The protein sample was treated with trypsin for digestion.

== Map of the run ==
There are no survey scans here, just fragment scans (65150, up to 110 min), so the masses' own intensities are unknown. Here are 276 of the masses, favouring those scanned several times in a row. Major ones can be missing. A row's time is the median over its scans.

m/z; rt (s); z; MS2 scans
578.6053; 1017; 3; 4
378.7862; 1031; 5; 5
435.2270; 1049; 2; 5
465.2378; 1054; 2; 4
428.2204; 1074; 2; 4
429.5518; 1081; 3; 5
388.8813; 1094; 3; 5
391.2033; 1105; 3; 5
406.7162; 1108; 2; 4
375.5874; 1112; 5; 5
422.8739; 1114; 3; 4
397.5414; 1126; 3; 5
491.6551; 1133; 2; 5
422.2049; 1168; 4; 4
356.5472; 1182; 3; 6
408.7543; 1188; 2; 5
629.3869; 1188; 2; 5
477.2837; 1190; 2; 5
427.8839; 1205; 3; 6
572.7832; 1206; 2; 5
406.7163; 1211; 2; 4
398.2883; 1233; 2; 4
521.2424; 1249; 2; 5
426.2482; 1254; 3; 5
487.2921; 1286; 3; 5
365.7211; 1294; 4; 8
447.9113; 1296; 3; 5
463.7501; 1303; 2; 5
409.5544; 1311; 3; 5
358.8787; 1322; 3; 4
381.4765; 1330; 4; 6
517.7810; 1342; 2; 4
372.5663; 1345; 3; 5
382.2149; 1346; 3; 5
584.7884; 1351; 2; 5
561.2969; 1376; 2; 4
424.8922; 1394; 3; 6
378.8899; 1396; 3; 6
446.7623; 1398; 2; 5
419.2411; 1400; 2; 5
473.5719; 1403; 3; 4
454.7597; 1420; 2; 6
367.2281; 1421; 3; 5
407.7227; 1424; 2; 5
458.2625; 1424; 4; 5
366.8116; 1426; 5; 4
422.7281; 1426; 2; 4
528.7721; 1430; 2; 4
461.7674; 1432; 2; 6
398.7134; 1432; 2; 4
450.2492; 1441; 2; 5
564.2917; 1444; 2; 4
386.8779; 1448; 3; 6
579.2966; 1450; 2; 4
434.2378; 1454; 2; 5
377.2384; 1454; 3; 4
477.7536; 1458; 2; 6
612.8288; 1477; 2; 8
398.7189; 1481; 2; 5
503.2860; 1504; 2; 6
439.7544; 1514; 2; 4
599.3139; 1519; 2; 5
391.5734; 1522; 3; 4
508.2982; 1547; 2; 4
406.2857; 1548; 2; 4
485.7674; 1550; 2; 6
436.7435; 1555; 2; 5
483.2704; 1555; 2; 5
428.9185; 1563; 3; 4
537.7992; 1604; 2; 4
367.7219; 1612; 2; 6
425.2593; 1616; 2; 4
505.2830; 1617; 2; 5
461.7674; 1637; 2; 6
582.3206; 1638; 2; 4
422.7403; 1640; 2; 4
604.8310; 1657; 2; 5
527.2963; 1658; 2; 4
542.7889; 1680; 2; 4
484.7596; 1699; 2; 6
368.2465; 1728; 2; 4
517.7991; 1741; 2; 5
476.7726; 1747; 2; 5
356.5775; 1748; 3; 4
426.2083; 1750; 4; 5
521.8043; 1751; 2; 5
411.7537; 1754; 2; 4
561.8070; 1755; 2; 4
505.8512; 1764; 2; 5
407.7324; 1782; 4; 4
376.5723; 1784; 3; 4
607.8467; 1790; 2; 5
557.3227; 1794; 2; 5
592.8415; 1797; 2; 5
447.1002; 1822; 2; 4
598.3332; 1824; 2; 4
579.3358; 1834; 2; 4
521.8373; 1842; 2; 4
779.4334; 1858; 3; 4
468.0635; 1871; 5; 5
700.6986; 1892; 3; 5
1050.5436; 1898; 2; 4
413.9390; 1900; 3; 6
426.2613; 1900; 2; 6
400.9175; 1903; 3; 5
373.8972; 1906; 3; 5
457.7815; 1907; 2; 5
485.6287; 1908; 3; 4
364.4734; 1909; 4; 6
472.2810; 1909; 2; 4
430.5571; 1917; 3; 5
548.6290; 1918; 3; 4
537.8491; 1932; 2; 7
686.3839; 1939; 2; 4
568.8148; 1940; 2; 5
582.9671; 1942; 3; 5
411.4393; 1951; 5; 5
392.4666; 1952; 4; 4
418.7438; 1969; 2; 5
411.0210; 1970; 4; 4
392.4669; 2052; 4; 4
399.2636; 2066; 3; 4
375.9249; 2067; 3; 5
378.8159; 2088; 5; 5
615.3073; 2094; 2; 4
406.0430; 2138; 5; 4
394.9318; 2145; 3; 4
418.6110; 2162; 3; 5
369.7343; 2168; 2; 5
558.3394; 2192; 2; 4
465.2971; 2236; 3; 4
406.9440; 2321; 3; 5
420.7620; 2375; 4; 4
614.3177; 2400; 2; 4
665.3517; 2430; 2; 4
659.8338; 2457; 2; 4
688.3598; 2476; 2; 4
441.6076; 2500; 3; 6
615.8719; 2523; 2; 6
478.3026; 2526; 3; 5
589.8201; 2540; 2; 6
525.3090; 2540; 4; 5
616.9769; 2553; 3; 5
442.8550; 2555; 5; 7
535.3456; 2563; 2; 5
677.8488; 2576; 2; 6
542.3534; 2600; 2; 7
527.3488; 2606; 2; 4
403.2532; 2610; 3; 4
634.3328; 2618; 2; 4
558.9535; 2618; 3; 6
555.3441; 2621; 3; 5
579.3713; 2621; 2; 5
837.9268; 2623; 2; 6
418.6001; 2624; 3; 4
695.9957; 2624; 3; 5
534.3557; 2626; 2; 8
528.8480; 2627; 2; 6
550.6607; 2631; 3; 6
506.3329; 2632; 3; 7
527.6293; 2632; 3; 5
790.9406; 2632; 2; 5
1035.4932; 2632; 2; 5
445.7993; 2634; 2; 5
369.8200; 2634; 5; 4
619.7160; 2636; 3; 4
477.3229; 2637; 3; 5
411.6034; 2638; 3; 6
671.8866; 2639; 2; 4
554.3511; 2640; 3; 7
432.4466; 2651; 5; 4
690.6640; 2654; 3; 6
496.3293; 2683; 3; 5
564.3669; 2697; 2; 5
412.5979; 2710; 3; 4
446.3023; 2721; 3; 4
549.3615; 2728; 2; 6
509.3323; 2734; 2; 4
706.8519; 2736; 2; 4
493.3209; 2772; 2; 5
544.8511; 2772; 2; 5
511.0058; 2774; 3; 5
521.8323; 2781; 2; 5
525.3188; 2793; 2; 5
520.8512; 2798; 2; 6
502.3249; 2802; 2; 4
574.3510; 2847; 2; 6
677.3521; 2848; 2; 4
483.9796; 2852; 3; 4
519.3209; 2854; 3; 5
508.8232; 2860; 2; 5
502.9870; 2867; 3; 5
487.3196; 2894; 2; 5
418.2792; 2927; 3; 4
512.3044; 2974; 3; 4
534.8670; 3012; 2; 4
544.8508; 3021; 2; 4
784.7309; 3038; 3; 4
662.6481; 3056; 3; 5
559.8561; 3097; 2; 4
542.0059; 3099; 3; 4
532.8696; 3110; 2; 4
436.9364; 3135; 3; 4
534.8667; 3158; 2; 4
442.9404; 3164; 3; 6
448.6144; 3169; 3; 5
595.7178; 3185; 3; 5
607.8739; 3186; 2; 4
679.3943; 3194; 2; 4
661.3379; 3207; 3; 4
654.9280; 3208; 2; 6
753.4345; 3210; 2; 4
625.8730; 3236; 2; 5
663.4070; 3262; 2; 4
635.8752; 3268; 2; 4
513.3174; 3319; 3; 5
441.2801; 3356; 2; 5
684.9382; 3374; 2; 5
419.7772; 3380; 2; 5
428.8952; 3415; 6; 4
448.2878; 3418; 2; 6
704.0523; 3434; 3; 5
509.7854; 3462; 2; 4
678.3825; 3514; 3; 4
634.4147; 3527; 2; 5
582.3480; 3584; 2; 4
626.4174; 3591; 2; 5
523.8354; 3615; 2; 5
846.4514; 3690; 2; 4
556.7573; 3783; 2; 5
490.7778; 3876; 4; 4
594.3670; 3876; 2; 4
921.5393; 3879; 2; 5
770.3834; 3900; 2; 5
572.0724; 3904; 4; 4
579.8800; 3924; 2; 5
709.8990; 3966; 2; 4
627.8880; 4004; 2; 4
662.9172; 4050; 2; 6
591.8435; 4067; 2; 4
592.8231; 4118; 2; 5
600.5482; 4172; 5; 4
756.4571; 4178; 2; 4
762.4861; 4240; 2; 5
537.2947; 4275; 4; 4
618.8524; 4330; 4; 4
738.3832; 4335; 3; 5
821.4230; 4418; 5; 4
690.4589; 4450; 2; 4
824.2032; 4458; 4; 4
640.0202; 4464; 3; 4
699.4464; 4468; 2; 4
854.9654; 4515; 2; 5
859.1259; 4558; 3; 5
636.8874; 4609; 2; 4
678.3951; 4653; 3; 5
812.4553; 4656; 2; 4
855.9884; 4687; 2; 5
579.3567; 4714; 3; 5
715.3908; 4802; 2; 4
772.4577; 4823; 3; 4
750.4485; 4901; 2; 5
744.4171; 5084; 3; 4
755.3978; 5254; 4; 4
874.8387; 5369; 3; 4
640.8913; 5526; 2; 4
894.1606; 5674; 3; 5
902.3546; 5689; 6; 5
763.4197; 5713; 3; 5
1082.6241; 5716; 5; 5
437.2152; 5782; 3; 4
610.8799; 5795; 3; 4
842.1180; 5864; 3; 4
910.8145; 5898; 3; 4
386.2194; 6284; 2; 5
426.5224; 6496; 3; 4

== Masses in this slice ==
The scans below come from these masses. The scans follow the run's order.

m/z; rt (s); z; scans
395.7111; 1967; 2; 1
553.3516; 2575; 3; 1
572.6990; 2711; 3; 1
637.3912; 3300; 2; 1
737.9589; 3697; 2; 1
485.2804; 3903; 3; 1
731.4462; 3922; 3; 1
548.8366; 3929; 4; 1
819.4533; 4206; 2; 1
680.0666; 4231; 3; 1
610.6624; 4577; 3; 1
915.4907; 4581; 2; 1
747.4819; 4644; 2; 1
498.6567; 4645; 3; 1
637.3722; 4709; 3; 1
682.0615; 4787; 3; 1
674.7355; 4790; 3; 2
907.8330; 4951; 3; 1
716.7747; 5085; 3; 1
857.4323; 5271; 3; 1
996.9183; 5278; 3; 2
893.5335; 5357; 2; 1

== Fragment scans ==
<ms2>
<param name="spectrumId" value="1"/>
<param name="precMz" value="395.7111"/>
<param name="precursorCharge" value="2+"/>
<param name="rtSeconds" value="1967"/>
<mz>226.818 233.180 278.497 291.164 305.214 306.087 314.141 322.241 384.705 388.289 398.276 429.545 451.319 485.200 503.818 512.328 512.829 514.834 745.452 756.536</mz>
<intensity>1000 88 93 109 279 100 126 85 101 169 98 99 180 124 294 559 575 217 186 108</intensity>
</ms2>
Fragment matches: nothing assigned
Peptide call: unidentified

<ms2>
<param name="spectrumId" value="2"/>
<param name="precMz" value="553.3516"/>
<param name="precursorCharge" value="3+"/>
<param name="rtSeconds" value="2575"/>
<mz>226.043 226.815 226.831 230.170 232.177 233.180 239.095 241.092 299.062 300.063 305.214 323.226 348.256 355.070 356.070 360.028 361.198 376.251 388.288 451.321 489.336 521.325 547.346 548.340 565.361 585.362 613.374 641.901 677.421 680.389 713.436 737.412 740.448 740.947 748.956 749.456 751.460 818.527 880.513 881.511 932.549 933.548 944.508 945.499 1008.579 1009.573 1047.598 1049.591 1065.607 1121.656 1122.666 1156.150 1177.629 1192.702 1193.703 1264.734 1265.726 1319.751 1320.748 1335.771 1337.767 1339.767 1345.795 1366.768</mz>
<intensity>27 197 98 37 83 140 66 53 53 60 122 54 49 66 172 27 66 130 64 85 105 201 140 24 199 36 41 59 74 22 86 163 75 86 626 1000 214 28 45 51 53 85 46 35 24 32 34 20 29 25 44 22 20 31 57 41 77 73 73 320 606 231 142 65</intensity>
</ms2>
Fragment matches:
y2 565.361
y4 737.412
b5++ 547.346
b1 376.251
cleaved tag 305.214
b2 489.336
y1 451.321
y6++ 641.901
a1 348.256
y5++ 585.362
y2-NH3 548.340
y3 680.389
Peptide call: [TMTpro]-ALK[TMTpro]GDNK[TMTpro] - probable, 90%

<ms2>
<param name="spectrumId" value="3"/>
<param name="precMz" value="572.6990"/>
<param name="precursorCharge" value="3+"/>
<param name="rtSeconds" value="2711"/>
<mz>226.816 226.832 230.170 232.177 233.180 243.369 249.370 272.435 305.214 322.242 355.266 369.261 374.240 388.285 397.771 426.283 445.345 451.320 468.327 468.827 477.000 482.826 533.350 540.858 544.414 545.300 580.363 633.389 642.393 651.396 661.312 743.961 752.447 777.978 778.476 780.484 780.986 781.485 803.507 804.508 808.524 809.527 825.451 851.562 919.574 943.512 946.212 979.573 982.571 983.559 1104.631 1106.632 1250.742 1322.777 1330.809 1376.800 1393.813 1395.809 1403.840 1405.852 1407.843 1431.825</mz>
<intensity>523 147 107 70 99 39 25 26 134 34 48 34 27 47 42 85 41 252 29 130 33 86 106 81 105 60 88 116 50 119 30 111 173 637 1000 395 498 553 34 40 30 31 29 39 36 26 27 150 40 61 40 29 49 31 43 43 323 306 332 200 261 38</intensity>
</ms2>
Fragment matches:
y1 451.320
y4 752.447
y7 979.573
cleaved tag 305.214
y3 651.396
b7++ 633.389
b5++ 533.350
y2 580.363
b4++ 482.826
b3++ 426.283
b2++ 397.771
b3 851.562
b1++ 369.261
Peptide call: [TMTpro]-K[TMTpro]GGITAEK[TMTpro] - secure, 99%

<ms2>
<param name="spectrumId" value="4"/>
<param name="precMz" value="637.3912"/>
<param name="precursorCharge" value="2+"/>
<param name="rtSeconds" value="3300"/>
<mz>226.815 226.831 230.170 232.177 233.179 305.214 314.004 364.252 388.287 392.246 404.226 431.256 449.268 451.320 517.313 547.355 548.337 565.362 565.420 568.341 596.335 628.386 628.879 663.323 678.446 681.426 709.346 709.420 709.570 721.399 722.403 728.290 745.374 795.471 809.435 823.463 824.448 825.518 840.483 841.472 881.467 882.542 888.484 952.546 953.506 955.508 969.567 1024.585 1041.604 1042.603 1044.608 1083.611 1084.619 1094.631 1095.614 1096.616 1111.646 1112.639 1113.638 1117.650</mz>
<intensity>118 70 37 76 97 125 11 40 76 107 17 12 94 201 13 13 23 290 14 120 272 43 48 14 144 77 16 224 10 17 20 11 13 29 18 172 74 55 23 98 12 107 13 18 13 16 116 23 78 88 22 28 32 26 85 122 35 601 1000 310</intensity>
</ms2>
Fragment matches: nothing assigned
Peptide call: unassigned

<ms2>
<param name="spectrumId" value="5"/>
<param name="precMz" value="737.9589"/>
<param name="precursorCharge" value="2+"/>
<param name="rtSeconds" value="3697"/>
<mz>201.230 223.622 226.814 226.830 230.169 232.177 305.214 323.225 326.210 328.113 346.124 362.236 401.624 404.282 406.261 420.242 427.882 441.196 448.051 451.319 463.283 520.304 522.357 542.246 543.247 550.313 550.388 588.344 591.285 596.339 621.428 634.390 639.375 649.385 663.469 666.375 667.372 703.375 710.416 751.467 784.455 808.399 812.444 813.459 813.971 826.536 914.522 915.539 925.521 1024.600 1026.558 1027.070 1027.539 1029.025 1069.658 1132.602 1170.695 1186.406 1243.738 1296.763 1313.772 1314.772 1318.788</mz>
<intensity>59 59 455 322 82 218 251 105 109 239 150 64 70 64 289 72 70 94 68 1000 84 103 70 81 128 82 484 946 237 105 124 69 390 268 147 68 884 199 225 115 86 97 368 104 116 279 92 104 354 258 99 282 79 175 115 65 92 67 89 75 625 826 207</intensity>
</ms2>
Fragment matches:
y1 451.319
y2 550.388
b5 812.444
b6 925.521
b1 406.261
y4 826.536
b4 649.385
b7 1024.600
cleaved tag 305.214
y3 663.469
y7 1069.658
a5 784.455
b2 463.283
b3 550.313
Peptide call: [TMTpro]-TGSVYIVK[TMTpro] - secure, 99%

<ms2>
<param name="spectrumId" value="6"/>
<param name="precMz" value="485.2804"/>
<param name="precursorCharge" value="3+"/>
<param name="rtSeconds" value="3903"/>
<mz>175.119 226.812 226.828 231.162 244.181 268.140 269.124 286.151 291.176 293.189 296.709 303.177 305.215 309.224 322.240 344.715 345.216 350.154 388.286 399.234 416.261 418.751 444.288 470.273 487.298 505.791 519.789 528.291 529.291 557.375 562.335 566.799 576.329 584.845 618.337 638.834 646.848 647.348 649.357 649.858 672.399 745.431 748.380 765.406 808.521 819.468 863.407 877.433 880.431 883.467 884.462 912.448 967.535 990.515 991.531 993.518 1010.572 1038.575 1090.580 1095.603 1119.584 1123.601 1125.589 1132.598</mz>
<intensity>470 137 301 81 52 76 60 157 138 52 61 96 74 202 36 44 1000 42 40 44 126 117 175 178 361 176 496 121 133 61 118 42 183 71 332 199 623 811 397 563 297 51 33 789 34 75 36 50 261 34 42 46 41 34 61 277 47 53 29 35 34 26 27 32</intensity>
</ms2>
Fragment matches:
b3++ 345.216
y6 765.406
b6++ 519.789
y1 175.119
y4 487.298
y5 618.337
b3-NH3 672.399
y8 993.518
y7 880.431
b7++ 576.329
y4-NH3 470.273
y2-NH3 286.151
y3 416.261
b4++ 418.751
y2 303.177
b1++ 231.162
b4-NH3 819.468
cleaved tag 305.215
b2-NH3 557.375
b6 1038.575
a6 1010.572
y3-NH3 399.234
int. FMA 350.154
b5 967.535
y7-NH3 863.407
y6-NH3 748.380
Peptide call: [TMTpro]-RIDFMALQR - secure, 99%

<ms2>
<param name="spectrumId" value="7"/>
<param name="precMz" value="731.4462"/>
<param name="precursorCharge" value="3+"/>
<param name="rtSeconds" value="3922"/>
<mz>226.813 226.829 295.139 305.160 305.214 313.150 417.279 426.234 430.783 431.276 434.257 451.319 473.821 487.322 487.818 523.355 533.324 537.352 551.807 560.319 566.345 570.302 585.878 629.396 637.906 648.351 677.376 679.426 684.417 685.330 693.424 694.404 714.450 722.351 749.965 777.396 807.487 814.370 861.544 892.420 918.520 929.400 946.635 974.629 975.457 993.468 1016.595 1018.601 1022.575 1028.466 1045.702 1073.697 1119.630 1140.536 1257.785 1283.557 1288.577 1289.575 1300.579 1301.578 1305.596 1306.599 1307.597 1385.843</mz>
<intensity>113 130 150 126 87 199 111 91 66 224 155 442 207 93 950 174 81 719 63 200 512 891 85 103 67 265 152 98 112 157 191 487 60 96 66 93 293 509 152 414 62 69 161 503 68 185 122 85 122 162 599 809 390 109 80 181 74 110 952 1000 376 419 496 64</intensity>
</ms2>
Fragment matches:
b6++ 487.818
b7 1073.697
b7++ 537.352
a7 1045.702
y2 566.345
b6 974.629
y3 694.404
y1 451.319
y7 1119.630
y4 807.487
b5++ 431.276
y7++ 560.319
int. PSQ 313.150
b10++ 693.424
a6 946.635
y3-NH3 677.376
b5 861.544
int. PSQ-H2O 295.139
y6 1022.575
b10-H2O++ 684.417
b9++ 629.396
int. PSQL 426.234
cleaved tag 305.214
b8++ 585.878
b9 1257.785
b11++ 749.965
b10 1385.843
y7-NH3++ 551.807
y5-NH3 918.520
Peptide call: [TMTpro]-RVTTVLVPSQLQDK[TMTpro] - secure, 99%
Probably co-isolated: [TMTpro]-EVDEDTFFR, charge 2, m/z 731.36; its peaks: b2 533.324, y4 570.302, b3 648.351, y5 685.330, b4 777.396, y6 814.370, b5 892.420, y7 929.400, b6 993.468, y8 1028.466, b7 1140.536

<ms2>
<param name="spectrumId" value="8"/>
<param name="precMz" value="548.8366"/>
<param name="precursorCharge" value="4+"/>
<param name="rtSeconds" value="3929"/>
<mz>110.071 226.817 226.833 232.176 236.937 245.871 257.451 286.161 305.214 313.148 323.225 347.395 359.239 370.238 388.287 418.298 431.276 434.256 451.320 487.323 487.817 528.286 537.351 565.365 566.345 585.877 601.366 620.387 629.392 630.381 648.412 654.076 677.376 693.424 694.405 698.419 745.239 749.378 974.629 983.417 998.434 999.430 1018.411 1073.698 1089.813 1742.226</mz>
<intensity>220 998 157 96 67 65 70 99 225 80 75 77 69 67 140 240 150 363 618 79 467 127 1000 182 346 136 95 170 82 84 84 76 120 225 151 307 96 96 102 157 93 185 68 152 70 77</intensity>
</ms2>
Same neutral mass as scan 7, at another charge and at about the same time. The peaks in common include scan 7's b7, b7++, b8++, b9++, b10++, y1, y2 and y3.
Fragment matches:
b7++ 537.351
y1 451.320
b6++ 487.817
y2 566.345
cleaved tag 305.214
b10++ 693.424
b9-H2O++ 620.387
b7 1073.698
y3 694.405
b5++ 431.276
b8++ 585.877
y3-NH3 677.376
b6 974.629
b9++ 629.392
int. PSQ 313.148
Peptide call: [TMTpro]-RVTTVLVPSQLQDK[TMTpro] - secure, 99%

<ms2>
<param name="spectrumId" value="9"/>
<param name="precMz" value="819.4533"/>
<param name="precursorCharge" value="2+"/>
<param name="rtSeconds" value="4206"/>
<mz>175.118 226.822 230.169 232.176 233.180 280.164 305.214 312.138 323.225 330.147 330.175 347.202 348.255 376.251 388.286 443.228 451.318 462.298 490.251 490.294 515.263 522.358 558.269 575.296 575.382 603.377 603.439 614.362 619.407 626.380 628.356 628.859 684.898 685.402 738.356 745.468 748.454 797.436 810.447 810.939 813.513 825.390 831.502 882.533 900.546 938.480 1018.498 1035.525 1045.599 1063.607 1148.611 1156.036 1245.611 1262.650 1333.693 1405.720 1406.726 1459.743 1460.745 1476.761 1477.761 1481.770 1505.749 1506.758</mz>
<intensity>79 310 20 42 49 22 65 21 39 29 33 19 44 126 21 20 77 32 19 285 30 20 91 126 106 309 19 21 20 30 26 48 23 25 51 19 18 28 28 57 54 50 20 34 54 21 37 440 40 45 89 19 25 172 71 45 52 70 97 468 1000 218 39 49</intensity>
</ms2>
Fragment matches:
y9 1035.525
b3 603.377
b2 490.294
y11 1262.650
b1 376.251
y5 575.296
a3 575.382
y5-NH3 558.269
y10 1148.611
y1 175.118
cleaved tag 305.214
precursor-NH3++ 810.939
b5 813.513
b6 900.546
y6 738.356
y7 825.390
b7 1063.607
a1 348.255
b7-H2O 1045.599
y9-NH3 1018.498
b6-H2O 882.533
y3-NH3 330.175
a2 462.298
int. PMT 330.147
precursor-H2O++ 810.447
y8 938.480
int. PMT-H2O 312.138
y3 347.202
Peptide call: [TMTpro]-ANLPLSYPMTAR - secure, 99%

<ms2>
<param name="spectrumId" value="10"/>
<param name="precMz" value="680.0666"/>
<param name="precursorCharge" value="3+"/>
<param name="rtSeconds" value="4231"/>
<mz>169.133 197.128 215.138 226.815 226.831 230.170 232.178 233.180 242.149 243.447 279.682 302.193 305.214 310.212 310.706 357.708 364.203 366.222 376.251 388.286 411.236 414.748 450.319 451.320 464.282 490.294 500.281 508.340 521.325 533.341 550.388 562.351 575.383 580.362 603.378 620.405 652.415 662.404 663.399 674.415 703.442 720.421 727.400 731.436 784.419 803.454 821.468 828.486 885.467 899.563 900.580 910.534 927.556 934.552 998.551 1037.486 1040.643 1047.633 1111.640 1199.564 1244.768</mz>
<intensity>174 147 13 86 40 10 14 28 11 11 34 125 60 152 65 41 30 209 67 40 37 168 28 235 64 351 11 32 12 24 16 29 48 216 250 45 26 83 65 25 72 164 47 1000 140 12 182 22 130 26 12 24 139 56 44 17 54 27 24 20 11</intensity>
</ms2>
Fragment matches:
b4 731.436
b2 490.294
b3 603.378
y1 451.320
y2 580.362
y5-CH4SO 821.468
int. PV-CO 169.133
y4-CH4SO 720.421
int. PVL 310.212
int. PV 197.128
y4 784.419
b6 927.556
y5 885.467
a4 703.442
b1 376.251
y3-CH4SO 663.399
cleaved tag 305.214
y6-CH4SO 934.552
b7 1040.643
a3 575.383
y3 727.400
y6 998.551
y3++ 364.203
y2-H2O 562.351
y7-CH4SO 1047.633
a6 899.563
b6-NH3 910.534
y7 1111.640
b5 828.486
int. IT 215.138
int. LQ 242.149
Peptide call: [TMTpro]-ANLQPVLITGM[Oxidation]EK[TMTpro] - secure, 99%

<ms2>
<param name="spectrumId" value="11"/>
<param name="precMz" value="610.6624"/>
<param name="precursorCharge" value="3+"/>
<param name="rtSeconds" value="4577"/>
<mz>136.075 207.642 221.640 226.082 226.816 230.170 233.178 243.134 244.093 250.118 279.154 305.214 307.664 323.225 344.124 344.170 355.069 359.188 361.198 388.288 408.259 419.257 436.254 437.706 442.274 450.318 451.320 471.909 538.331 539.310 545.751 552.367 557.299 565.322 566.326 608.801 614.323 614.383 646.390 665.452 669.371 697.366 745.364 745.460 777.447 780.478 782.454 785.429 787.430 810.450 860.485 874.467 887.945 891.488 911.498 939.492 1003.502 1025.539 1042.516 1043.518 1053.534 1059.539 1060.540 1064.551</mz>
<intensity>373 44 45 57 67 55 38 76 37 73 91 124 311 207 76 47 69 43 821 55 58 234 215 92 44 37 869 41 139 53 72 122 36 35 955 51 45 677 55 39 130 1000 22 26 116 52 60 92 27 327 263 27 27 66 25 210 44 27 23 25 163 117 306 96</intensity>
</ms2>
Fragment matches:
b3 697.366
b2 566.326
y1 451.320
y2 614.383
Imm-Y 136.075
b4 810.450
b1 419.257
b5 939.492
b6 1053.534
a2 538.331
a3 669.371
cleaved tag 305.214
y3 777.447
int. LE 243.134
y4 891.488
a4 782.454
int. EN-H2O 226.082
y5-NH3 1003.502
int. EN 244.093
a6 1025.539
y4-NH3 874.467
a5 911.498
Peptide call: [TMTpro]-NFMLENYYK[TMTpro] - secure, 99%
Probably co-isolated: [TMTpro]-MPIVDWR, charge 2, m/z 610.84; its peaks: y2 361.198, b3 646.390, b4 745.460, y6 785.429, b5 860.485

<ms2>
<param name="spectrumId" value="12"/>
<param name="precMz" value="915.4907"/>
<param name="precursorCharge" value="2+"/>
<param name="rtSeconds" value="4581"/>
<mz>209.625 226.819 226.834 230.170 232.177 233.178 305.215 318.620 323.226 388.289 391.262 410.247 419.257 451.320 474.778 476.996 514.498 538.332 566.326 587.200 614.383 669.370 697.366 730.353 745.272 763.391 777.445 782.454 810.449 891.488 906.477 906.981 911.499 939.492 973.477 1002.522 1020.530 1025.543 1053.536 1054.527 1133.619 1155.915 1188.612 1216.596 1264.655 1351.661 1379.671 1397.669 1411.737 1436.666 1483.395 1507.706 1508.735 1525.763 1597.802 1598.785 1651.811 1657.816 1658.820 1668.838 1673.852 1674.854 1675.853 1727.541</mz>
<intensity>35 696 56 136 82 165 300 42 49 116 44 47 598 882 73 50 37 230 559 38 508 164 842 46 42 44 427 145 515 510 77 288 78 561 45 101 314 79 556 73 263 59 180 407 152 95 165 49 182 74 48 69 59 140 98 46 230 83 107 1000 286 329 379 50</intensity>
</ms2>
The same neutral mass as scan 11, in a different charge state and at about the same time. Recurring here: that scan's b3, b4, b5, b6, y1, y2, y3 and y4.
Fragment matches:
y1 451.320
b3 697.366
b1 419.257
b5 939.492
b2 566.326
b6 1053.536
b4 810.449
y4 891.488
y2 614.383
y3 777.445
b7 1216.596
y5 1020.530
cleaved tag 305.215
precursor-NH3++ 906.981
y6 1133.619
a2 538.332
y8 1411.737
a7 1188.612
b8 1379.671
a3 669.370
y7 1264.655
a4 782.454
y5-H2O 1002.522
a8 1351.661
a6 1025.543
a5 911.499
a1 391.262
Peptide call: [TMTpro]-NFMLENYYK[TMTpro] - secure, 99%

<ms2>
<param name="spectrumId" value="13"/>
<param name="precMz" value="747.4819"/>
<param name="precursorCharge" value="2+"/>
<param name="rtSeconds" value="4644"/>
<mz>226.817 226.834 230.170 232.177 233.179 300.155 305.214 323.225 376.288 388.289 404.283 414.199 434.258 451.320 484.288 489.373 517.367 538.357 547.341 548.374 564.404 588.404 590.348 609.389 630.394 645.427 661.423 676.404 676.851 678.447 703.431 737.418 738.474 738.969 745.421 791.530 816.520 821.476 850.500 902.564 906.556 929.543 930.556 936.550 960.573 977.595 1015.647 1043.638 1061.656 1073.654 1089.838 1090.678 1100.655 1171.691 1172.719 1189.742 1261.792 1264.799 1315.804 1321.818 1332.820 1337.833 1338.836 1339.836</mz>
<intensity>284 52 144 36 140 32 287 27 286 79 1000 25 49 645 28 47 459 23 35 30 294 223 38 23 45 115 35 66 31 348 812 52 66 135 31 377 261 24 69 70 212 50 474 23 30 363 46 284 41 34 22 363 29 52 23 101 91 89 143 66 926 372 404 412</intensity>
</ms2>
Fragment matches:
b1 404.283
b4 703.431
y1 451.320
b6 930.556
b2 517.367
y4 791.530
y6 977.595
y7 1090.678
y3 678.447
y2 564.404
cleaved tag 305.214
a1 376.288
b7 1043.638
b5 816.520
b3 588.404
y5 906.556
precursor-NH3++ 738.969
a6 902.564
precursor-H2O++ 738.474
a2 489.373
a7 1015.647
y3-NH3 661.423
y7-NH3 1073.654
int. IAD 300.155
y6-NH3 960.573
int. ADLN 414.199
Peptide call: [TMTpro]-VIADLNLK[TMTpro] - secure, 99%
Probably co-isolated: [TMTpro]-GLDFIPPK[TMTpro], charge 2, m/z 747.96; its peaks: y2 548.374, b3 590.348, y3 645.427, b4 737.418, b5 850.500

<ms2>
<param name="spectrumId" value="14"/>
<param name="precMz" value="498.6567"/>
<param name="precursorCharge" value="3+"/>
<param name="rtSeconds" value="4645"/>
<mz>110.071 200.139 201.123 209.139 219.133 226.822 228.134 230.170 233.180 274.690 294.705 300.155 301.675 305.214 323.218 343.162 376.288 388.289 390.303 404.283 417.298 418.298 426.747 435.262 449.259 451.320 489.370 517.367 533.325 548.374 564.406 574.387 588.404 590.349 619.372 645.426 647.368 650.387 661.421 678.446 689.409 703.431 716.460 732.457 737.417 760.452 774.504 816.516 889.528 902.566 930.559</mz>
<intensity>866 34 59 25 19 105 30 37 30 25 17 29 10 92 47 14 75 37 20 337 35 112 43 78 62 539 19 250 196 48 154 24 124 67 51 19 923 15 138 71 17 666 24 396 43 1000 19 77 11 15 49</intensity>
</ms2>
The same neutral mass as scan 13, at another charge and at about the same time. The peaks in common include that scan's b2, b3, b4, b5, b6, y1, y2 and y3.
Fragment matches:
b4 703.431
y1 451.320
b1 404.283
b2 517.367
y2 564.406
y3-NH3 661.421
b3 588.404
cleaved tag 305.214
b5 816.516
a1 376.288
y3 678.446
b6 930.559
int. IAD 300.155
a2 489.370
y4-NH3 774.504
a6 902.566
int. DLN 343.162
y5-NH3 889.528
Peptide call: [TMTpro]-VIADLNLK[TMTpro] - secure, 99%

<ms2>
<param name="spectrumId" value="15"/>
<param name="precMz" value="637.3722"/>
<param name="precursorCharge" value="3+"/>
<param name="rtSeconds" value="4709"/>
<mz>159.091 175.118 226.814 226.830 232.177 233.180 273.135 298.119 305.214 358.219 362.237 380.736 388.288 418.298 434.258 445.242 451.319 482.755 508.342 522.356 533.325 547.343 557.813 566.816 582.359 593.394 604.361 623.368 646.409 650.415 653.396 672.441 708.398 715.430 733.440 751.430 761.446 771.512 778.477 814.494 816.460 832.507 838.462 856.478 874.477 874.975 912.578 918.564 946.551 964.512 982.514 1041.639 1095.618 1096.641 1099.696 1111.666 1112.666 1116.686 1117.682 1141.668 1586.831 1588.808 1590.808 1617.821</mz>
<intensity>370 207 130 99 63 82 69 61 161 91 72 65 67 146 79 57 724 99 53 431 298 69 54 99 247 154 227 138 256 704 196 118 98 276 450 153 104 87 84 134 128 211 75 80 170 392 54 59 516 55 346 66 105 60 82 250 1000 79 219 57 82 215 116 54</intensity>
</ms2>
Fragment matches:
y1 451.319
y4 650.415
b6 946.551
b4 733.440
y2 522.356
Imm-W 159.091
b2 533.325
b4-H2O 715.430
b3 646.409
b5 832.507
cleaved tag 305.214
y3 593.394
b1 418.298
b5-H2O 814.494
y5-NH3 761.446
y5 778.477
Peptide call: [TMTpro]-LDISVNWQGAAK[TMTpro] - secure, 99%
Probably co-isolated: [TMTpro]-EIGFSSGIYAMK[TMTpro], charge 3, m/z 637.69; its peaks: b2 547.343, y2 582.359, b3 604.361, y3 653.396, b4 751.430, y4 816.460, b5 838.462, b7 982.514

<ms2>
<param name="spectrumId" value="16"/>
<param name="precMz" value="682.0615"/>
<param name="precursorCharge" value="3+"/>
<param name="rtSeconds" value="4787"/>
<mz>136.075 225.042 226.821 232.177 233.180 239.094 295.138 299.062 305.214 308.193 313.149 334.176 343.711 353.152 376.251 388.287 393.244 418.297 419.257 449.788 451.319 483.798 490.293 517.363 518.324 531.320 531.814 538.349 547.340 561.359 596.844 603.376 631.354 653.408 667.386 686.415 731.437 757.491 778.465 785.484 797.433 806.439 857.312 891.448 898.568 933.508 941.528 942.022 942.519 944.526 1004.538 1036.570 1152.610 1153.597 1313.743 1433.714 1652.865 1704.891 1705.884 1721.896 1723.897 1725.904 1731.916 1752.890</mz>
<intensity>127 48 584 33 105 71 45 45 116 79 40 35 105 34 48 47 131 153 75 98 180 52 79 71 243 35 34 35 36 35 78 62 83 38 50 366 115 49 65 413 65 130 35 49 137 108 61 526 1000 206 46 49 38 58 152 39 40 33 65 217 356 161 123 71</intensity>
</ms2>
Fragment matches:
y1 451.319
y9 1313.743
cleaved tag 305.214
b4 731.437
b2 490.293
b3 603.376
y5 891.448
b1 376.251
y6 1004.538
Peptide call: [TMTpro]-ANLQPVLITGMEK[TMTpro] with a sodium ion in place of a proton (+21.982 Da); the site is not settled - uncertain, 40%

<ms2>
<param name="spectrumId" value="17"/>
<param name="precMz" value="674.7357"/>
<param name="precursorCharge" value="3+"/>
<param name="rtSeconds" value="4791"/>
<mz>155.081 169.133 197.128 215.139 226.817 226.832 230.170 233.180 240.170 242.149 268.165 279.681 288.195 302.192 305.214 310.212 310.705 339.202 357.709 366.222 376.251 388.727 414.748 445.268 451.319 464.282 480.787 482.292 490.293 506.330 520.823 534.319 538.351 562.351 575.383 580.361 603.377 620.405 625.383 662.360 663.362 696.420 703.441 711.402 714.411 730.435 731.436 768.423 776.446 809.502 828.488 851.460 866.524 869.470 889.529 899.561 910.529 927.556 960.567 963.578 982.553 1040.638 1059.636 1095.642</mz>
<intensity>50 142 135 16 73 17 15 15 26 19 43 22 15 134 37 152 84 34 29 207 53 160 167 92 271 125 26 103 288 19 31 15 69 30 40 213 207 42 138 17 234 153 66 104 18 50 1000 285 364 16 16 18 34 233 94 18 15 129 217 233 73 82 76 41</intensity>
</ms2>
Relative to scan 10, this peptide measures about 15.99 Da lighter. Recurring here: scan 10's b2, b3, b4, b5, b6, b7, y1 and y2. Moved by the same mass: scan 10's y3 to 711.402, y4 to 768.423, y5 to 869.470, y6 to 982.553, y7 to 1095.642.
Fragment matches:
b4 731.436
b2 490.293
y4 768.423
y1 451.319
y5 869.470
y2 580.361
b3 603.377
int. PVL 310.212
int. PV-CO 169.133
int. PV 197.128
b6 927.556
y3 711.402
b7 1040.638
y6 982.553
a4 703.441
b1 376.251
y7 1095.642
a3 575.383
cleaved tag 305.214
int. LQP 339.202
y2-H2O 562.351
int. LQ 242.149
b4-NH3 714.411
y5-H2O 851.460
a6 899.561
b5 828.488
int. IT 215.139
b6-NH3 910.529
Peptide call: [TMTpro]-ANLQPVLITGMEK[TMTpro] - secure, 99%
Probably co-isolated: [TMTpro]-TGAELLAVPGIASSK[TMTpro], charge 3, m/z 674.74; its peaks: b3 534.319, y2 538.351, y3 625.383, b4 663.362, y4 696.420, b5 776.446, y5 809.502, y6 866.524, b6 889.529, b7 960.567, y7 963.578, b8 1059.636

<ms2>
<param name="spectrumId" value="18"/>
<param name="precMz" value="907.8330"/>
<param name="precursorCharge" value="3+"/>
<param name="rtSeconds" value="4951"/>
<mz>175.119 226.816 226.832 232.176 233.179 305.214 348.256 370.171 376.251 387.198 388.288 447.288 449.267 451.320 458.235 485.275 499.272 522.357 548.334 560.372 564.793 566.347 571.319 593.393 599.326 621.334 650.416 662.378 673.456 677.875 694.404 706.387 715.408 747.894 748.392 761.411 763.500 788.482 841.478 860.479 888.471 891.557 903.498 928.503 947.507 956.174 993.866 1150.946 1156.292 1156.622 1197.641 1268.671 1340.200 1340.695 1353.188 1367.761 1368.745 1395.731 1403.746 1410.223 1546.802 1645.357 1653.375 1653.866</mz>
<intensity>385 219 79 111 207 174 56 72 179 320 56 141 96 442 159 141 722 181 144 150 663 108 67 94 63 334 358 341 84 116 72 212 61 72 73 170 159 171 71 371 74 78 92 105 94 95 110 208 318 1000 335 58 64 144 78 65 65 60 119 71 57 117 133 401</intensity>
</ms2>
Fragment matches:
b6++ 499.272
b7++ 564.793
y1 451.320
b5 860.479
y8 1197.641
b8++ 621.334
b10++ 706.387
cleaved tag 305.214
b4 761.411
y2-H2O 548.334
b9++ 677.875
y2 566.347
y5 928.503
y3 694.404
y4 841.478
y8++ 599.326
Peptide call: [TMTpro]-QAEQVHMLLGLPTASFQDK[TMTpro] - probable, 95%

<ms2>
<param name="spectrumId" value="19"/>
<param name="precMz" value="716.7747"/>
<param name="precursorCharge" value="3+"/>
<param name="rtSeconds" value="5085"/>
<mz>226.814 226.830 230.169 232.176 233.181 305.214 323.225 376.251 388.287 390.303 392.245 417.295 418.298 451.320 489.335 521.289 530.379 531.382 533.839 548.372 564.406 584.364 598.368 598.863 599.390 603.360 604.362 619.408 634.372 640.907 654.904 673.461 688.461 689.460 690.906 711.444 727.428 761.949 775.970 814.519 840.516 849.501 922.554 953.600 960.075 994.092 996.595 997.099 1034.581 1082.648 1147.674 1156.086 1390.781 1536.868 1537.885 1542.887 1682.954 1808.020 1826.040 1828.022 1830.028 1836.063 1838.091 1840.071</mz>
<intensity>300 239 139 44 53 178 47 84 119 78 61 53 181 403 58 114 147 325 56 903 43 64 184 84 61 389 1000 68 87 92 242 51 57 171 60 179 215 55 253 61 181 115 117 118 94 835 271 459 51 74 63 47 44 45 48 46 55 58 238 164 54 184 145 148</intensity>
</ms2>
Fragment matches:
y1 451.320
b8++ 775.970
b6++ 654.904
y3 727.428
b5++ 598.368
y4 840.516
b7++ 711.444
cleaved tag 305.214
y5 953.600
b9++ 849.501
b2 521.289
b3 634.372
y6 1082.648
b1 392.245
y8++ 814.519
b4++ 533.839
Peptide call: [TMTpro]-SEIK[TMTpro]ELLEFK[TMTpro] - secure, 99%

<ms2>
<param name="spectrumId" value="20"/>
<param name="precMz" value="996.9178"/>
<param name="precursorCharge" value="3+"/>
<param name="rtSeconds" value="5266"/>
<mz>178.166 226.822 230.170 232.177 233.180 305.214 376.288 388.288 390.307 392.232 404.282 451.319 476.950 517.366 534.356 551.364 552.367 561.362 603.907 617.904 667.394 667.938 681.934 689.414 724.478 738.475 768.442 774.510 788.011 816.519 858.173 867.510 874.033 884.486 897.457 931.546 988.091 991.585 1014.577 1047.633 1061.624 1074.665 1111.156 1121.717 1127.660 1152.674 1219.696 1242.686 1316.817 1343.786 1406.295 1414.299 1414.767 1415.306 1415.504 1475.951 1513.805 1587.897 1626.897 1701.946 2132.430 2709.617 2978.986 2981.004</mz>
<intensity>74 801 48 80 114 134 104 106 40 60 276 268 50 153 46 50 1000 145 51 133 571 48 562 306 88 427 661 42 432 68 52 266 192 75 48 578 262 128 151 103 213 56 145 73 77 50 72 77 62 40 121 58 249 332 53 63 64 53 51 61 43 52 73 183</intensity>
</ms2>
Fragment matches:
y2 552.367
y4 768.442
b12++ 931.546
y3 667.394
b7++ 681.934
b9++ 788.011
b8++ 738.475
b4 689.414
b1 404.282
y1 451.319
y5 867.510
b13++ 988.091
b14++ 1061.624
b11++ 874.033
b2 517.366
y6 1014.577
b5++ 561.362
b15++ 1111.156
cleaved tag 305.214
b6++ 617.904
a1 376.288
y8 1242.686
y7 1127.660
b5 1121.717
b10++ 816.519
y11 1513.805
b8 1475.951
y12 1626.897
b16-H2O++ 1152.674
y2-H2O 534.356
Peptide call: [TMTpro]-VLGDK[TMTpro]IQLVGDDLFVTN[Deamidated]TK[TMTpro] - secure, 99%

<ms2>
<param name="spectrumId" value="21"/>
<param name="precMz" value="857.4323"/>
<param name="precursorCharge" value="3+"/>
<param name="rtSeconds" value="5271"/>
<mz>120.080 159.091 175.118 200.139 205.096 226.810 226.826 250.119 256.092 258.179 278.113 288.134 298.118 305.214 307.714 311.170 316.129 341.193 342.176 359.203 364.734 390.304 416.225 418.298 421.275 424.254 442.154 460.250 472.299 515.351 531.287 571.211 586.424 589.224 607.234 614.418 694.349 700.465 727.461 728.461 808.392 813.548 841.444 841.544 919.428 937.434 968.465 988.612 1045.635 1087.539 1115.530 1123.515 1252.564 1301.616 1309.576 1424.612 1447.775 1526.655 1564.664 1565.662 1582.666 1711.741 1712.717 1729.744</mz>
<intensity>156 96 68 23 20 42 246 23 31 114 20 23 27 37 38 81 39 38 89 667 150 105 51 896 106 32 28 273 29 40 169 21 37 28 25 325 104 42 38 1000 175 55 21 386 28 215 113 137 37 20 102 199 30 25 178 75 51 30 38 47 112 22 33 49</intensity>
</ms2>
Fragment matches:
b4 728.461
b1 418.298
y3 359.203
b5 841.544
b3 614.418
y4 460.250
y8 937.434
y9 1123.515
y11 1309.576
y7 808.392
y5 531.287
Imm-F 120.080
b6 988.612
y14 1582.666
a1 390.304
y6 694.349
Imm-W 159.091
y3-NH3 342.176
int. PVN 311.170
y12 1424.612
y1 175.118
a5 813.548
b11 1447.775
y15 1729.744
y14-H2O isotope 1565.662
a4 700.465
b2 515.351
int. EW 316.129
y14-H2O 1564.664
y3-H2O 341.193
a3 586.424
cleaved tag 305.214
b7 1045.635
y15-NH3 1712.717
int. PVNI 424.254
y10 1252.564
y8-H2O 919.428
int. EW-H2O 298.118
int. NY-CO 250.119
int. EW-CO 288.134
y15-H2O 1711.741
int. FG 205.096
int. NY 278.113
Peptide call: [TMTpro]-LPVNIFGTDGEWENYATPSR - secure, 99%

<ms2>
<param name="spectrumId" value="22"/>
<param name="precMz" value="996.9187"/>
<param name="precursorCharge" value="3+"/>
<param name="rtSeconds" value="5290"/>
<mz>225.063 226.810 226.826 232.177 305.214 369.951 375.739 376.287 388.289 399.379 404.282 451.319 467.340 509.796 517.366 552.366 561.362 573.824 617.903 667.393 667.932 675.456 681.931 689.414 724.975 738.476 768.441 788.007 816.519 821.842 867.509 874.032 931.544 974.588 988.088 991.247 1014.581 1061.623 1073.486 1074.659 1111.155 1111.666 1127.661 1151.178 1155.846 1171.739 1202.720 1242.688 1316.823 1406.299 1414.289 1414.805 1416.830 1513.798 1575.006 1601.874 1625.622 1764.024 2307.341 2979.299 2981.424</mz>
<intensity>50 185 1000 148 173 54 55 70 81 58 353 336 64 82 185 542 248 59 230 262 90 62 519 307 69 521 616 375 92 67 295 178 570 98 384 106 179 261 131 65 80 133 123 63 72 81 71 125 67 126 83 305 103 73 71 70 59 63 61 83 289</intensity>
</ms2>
Same precursor as scan 20 and at about the same time. Shared peaks include scan 20's y2, y3, y4, y5, y6, y7, y8 and y11.
Fragment matches:
y4 768.441
b12++ 931.544
y2 552.366
b8++ 738.476
b7++ 681.931
b13++ 988.088
b9++ 788.007
b1 404.282
y1 451.319
b4 689.414
y5 867.509
y3 667.393
b14++ 1061.623
b5++ 561.362
b6++ 617.903
b2 517.366
y6 1014.581
b11++ 874.032
cleaved tag 305.214
b15++ isotope 1111.666
y8 1242.688
y7 1127.661
precursor-NH3+++ 991.247
b10++ 816.519
b15++ 1111.155
y11 1513.798
b9 1575.006
a1 376.287
Peptide call: [TMTpro]-VLGDK[TMTpro]IQLVGDDLFVTN[Deamidated]TK[TMTpro] - secure, 99%

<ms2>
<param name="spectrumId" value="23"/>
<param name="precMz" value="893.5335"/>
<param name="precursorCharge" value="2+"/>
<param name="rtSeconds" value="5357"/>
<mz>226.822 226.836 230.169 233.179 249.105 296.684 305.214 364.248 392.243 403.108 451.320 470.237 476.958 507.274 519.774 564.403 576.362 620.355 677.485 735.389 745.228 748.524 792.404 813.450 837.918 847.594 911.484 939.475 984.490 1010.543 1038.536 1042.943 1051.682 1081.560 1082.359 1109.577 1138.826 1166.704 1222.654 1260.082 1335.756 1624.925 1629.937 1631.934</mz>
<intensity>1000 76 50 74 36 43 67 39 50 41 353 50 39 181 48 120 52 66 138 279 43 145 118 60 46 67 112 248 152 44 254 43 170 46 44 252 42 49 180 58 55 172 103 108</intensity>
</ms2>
Fragment matches:
y1 451.320
b4 735.389
b7 1038.536
b8 1109.577
b6 939.475
b2 507.274
b9 1222.654
y7 1051.682
y4 748.524
y3 677.485
y2 564.403
b5 792.404
a6 911.484
cleaved tag 305.214
y5 847.594
b3 620.355
b10 1335.756
b1 392.243
y8 1166.704
a7 1010.543
a1 364.248
Peptide call: [TMTpro]-SDIDGFVALLK[TMTpro] - secure, 99%

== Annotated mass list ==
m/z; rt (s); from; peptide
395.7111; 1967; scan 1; unknown
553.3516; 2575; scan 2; [TMTpro]-ALK[TMTpro]GDNK[TMTpro]
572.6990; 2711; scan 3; [TMTpro]-K[TMTpro]GGITAEK[TMTpro]
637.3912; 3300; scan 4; unknown
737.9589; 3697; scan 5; [TMTpro]-TGSVYIVK[TMTpro]
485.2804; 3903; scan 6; [TMTpro]-RIDFMALQR
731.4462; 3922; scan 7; [TMTpro]-RVTTVLVPSQLQDK[TMTpro]
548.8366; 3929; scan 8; [TMTpro]-RVTTVLVPSQLQDK[TMTpro]
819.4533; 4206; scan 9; [TMTpro]-ANLPLSYPMTAR
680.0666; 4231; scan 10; [TMTpro]-ANLQPVLITGM[Oxidation]EK[TMTpro]
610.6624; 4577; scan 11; [TMTpro]-NFMLENYYK[TMTpro]
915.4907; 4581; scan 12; [TMTpro]-NFMLENYYK[TMTpro]
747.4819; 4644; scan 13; [TMTpro]-VIADLNLK[TMTpro]
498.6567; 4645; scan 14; [TMTpro]-VIADLNLK[TMTpro]
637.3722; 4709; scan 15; [TMTpro]-LDISVNWQGAAK[TMTpro]
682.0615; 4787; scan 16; [TMTpro]-ANLQPVLITGMEK[TMTpro], carrying a sodium ion in place of a proton (+21.982 Da) at an undetermined site (only a guess)
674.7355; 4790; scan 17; [TMTpro]-ANLQPVLITGMEK[TMTpro]
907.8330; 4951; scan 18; [TMTpro]-QAEQVHMLLGLPTASFQDK[TMTpro]
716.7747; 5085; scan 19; [TMTpro]-SEIK[TMTpro]ELLEFK[TMTpro]
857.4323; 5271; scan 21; [TMTpro]-LPVNIFGTDGEWENYATPSR
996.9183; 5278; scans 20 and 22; [TMTpro]-VLGDK[TMTpro]IQLVGDDLFVTN[Deamidated]TK[TMTpro]
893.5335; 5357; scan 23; [TMTpro]-SDIDGFVALLK[TMTpro]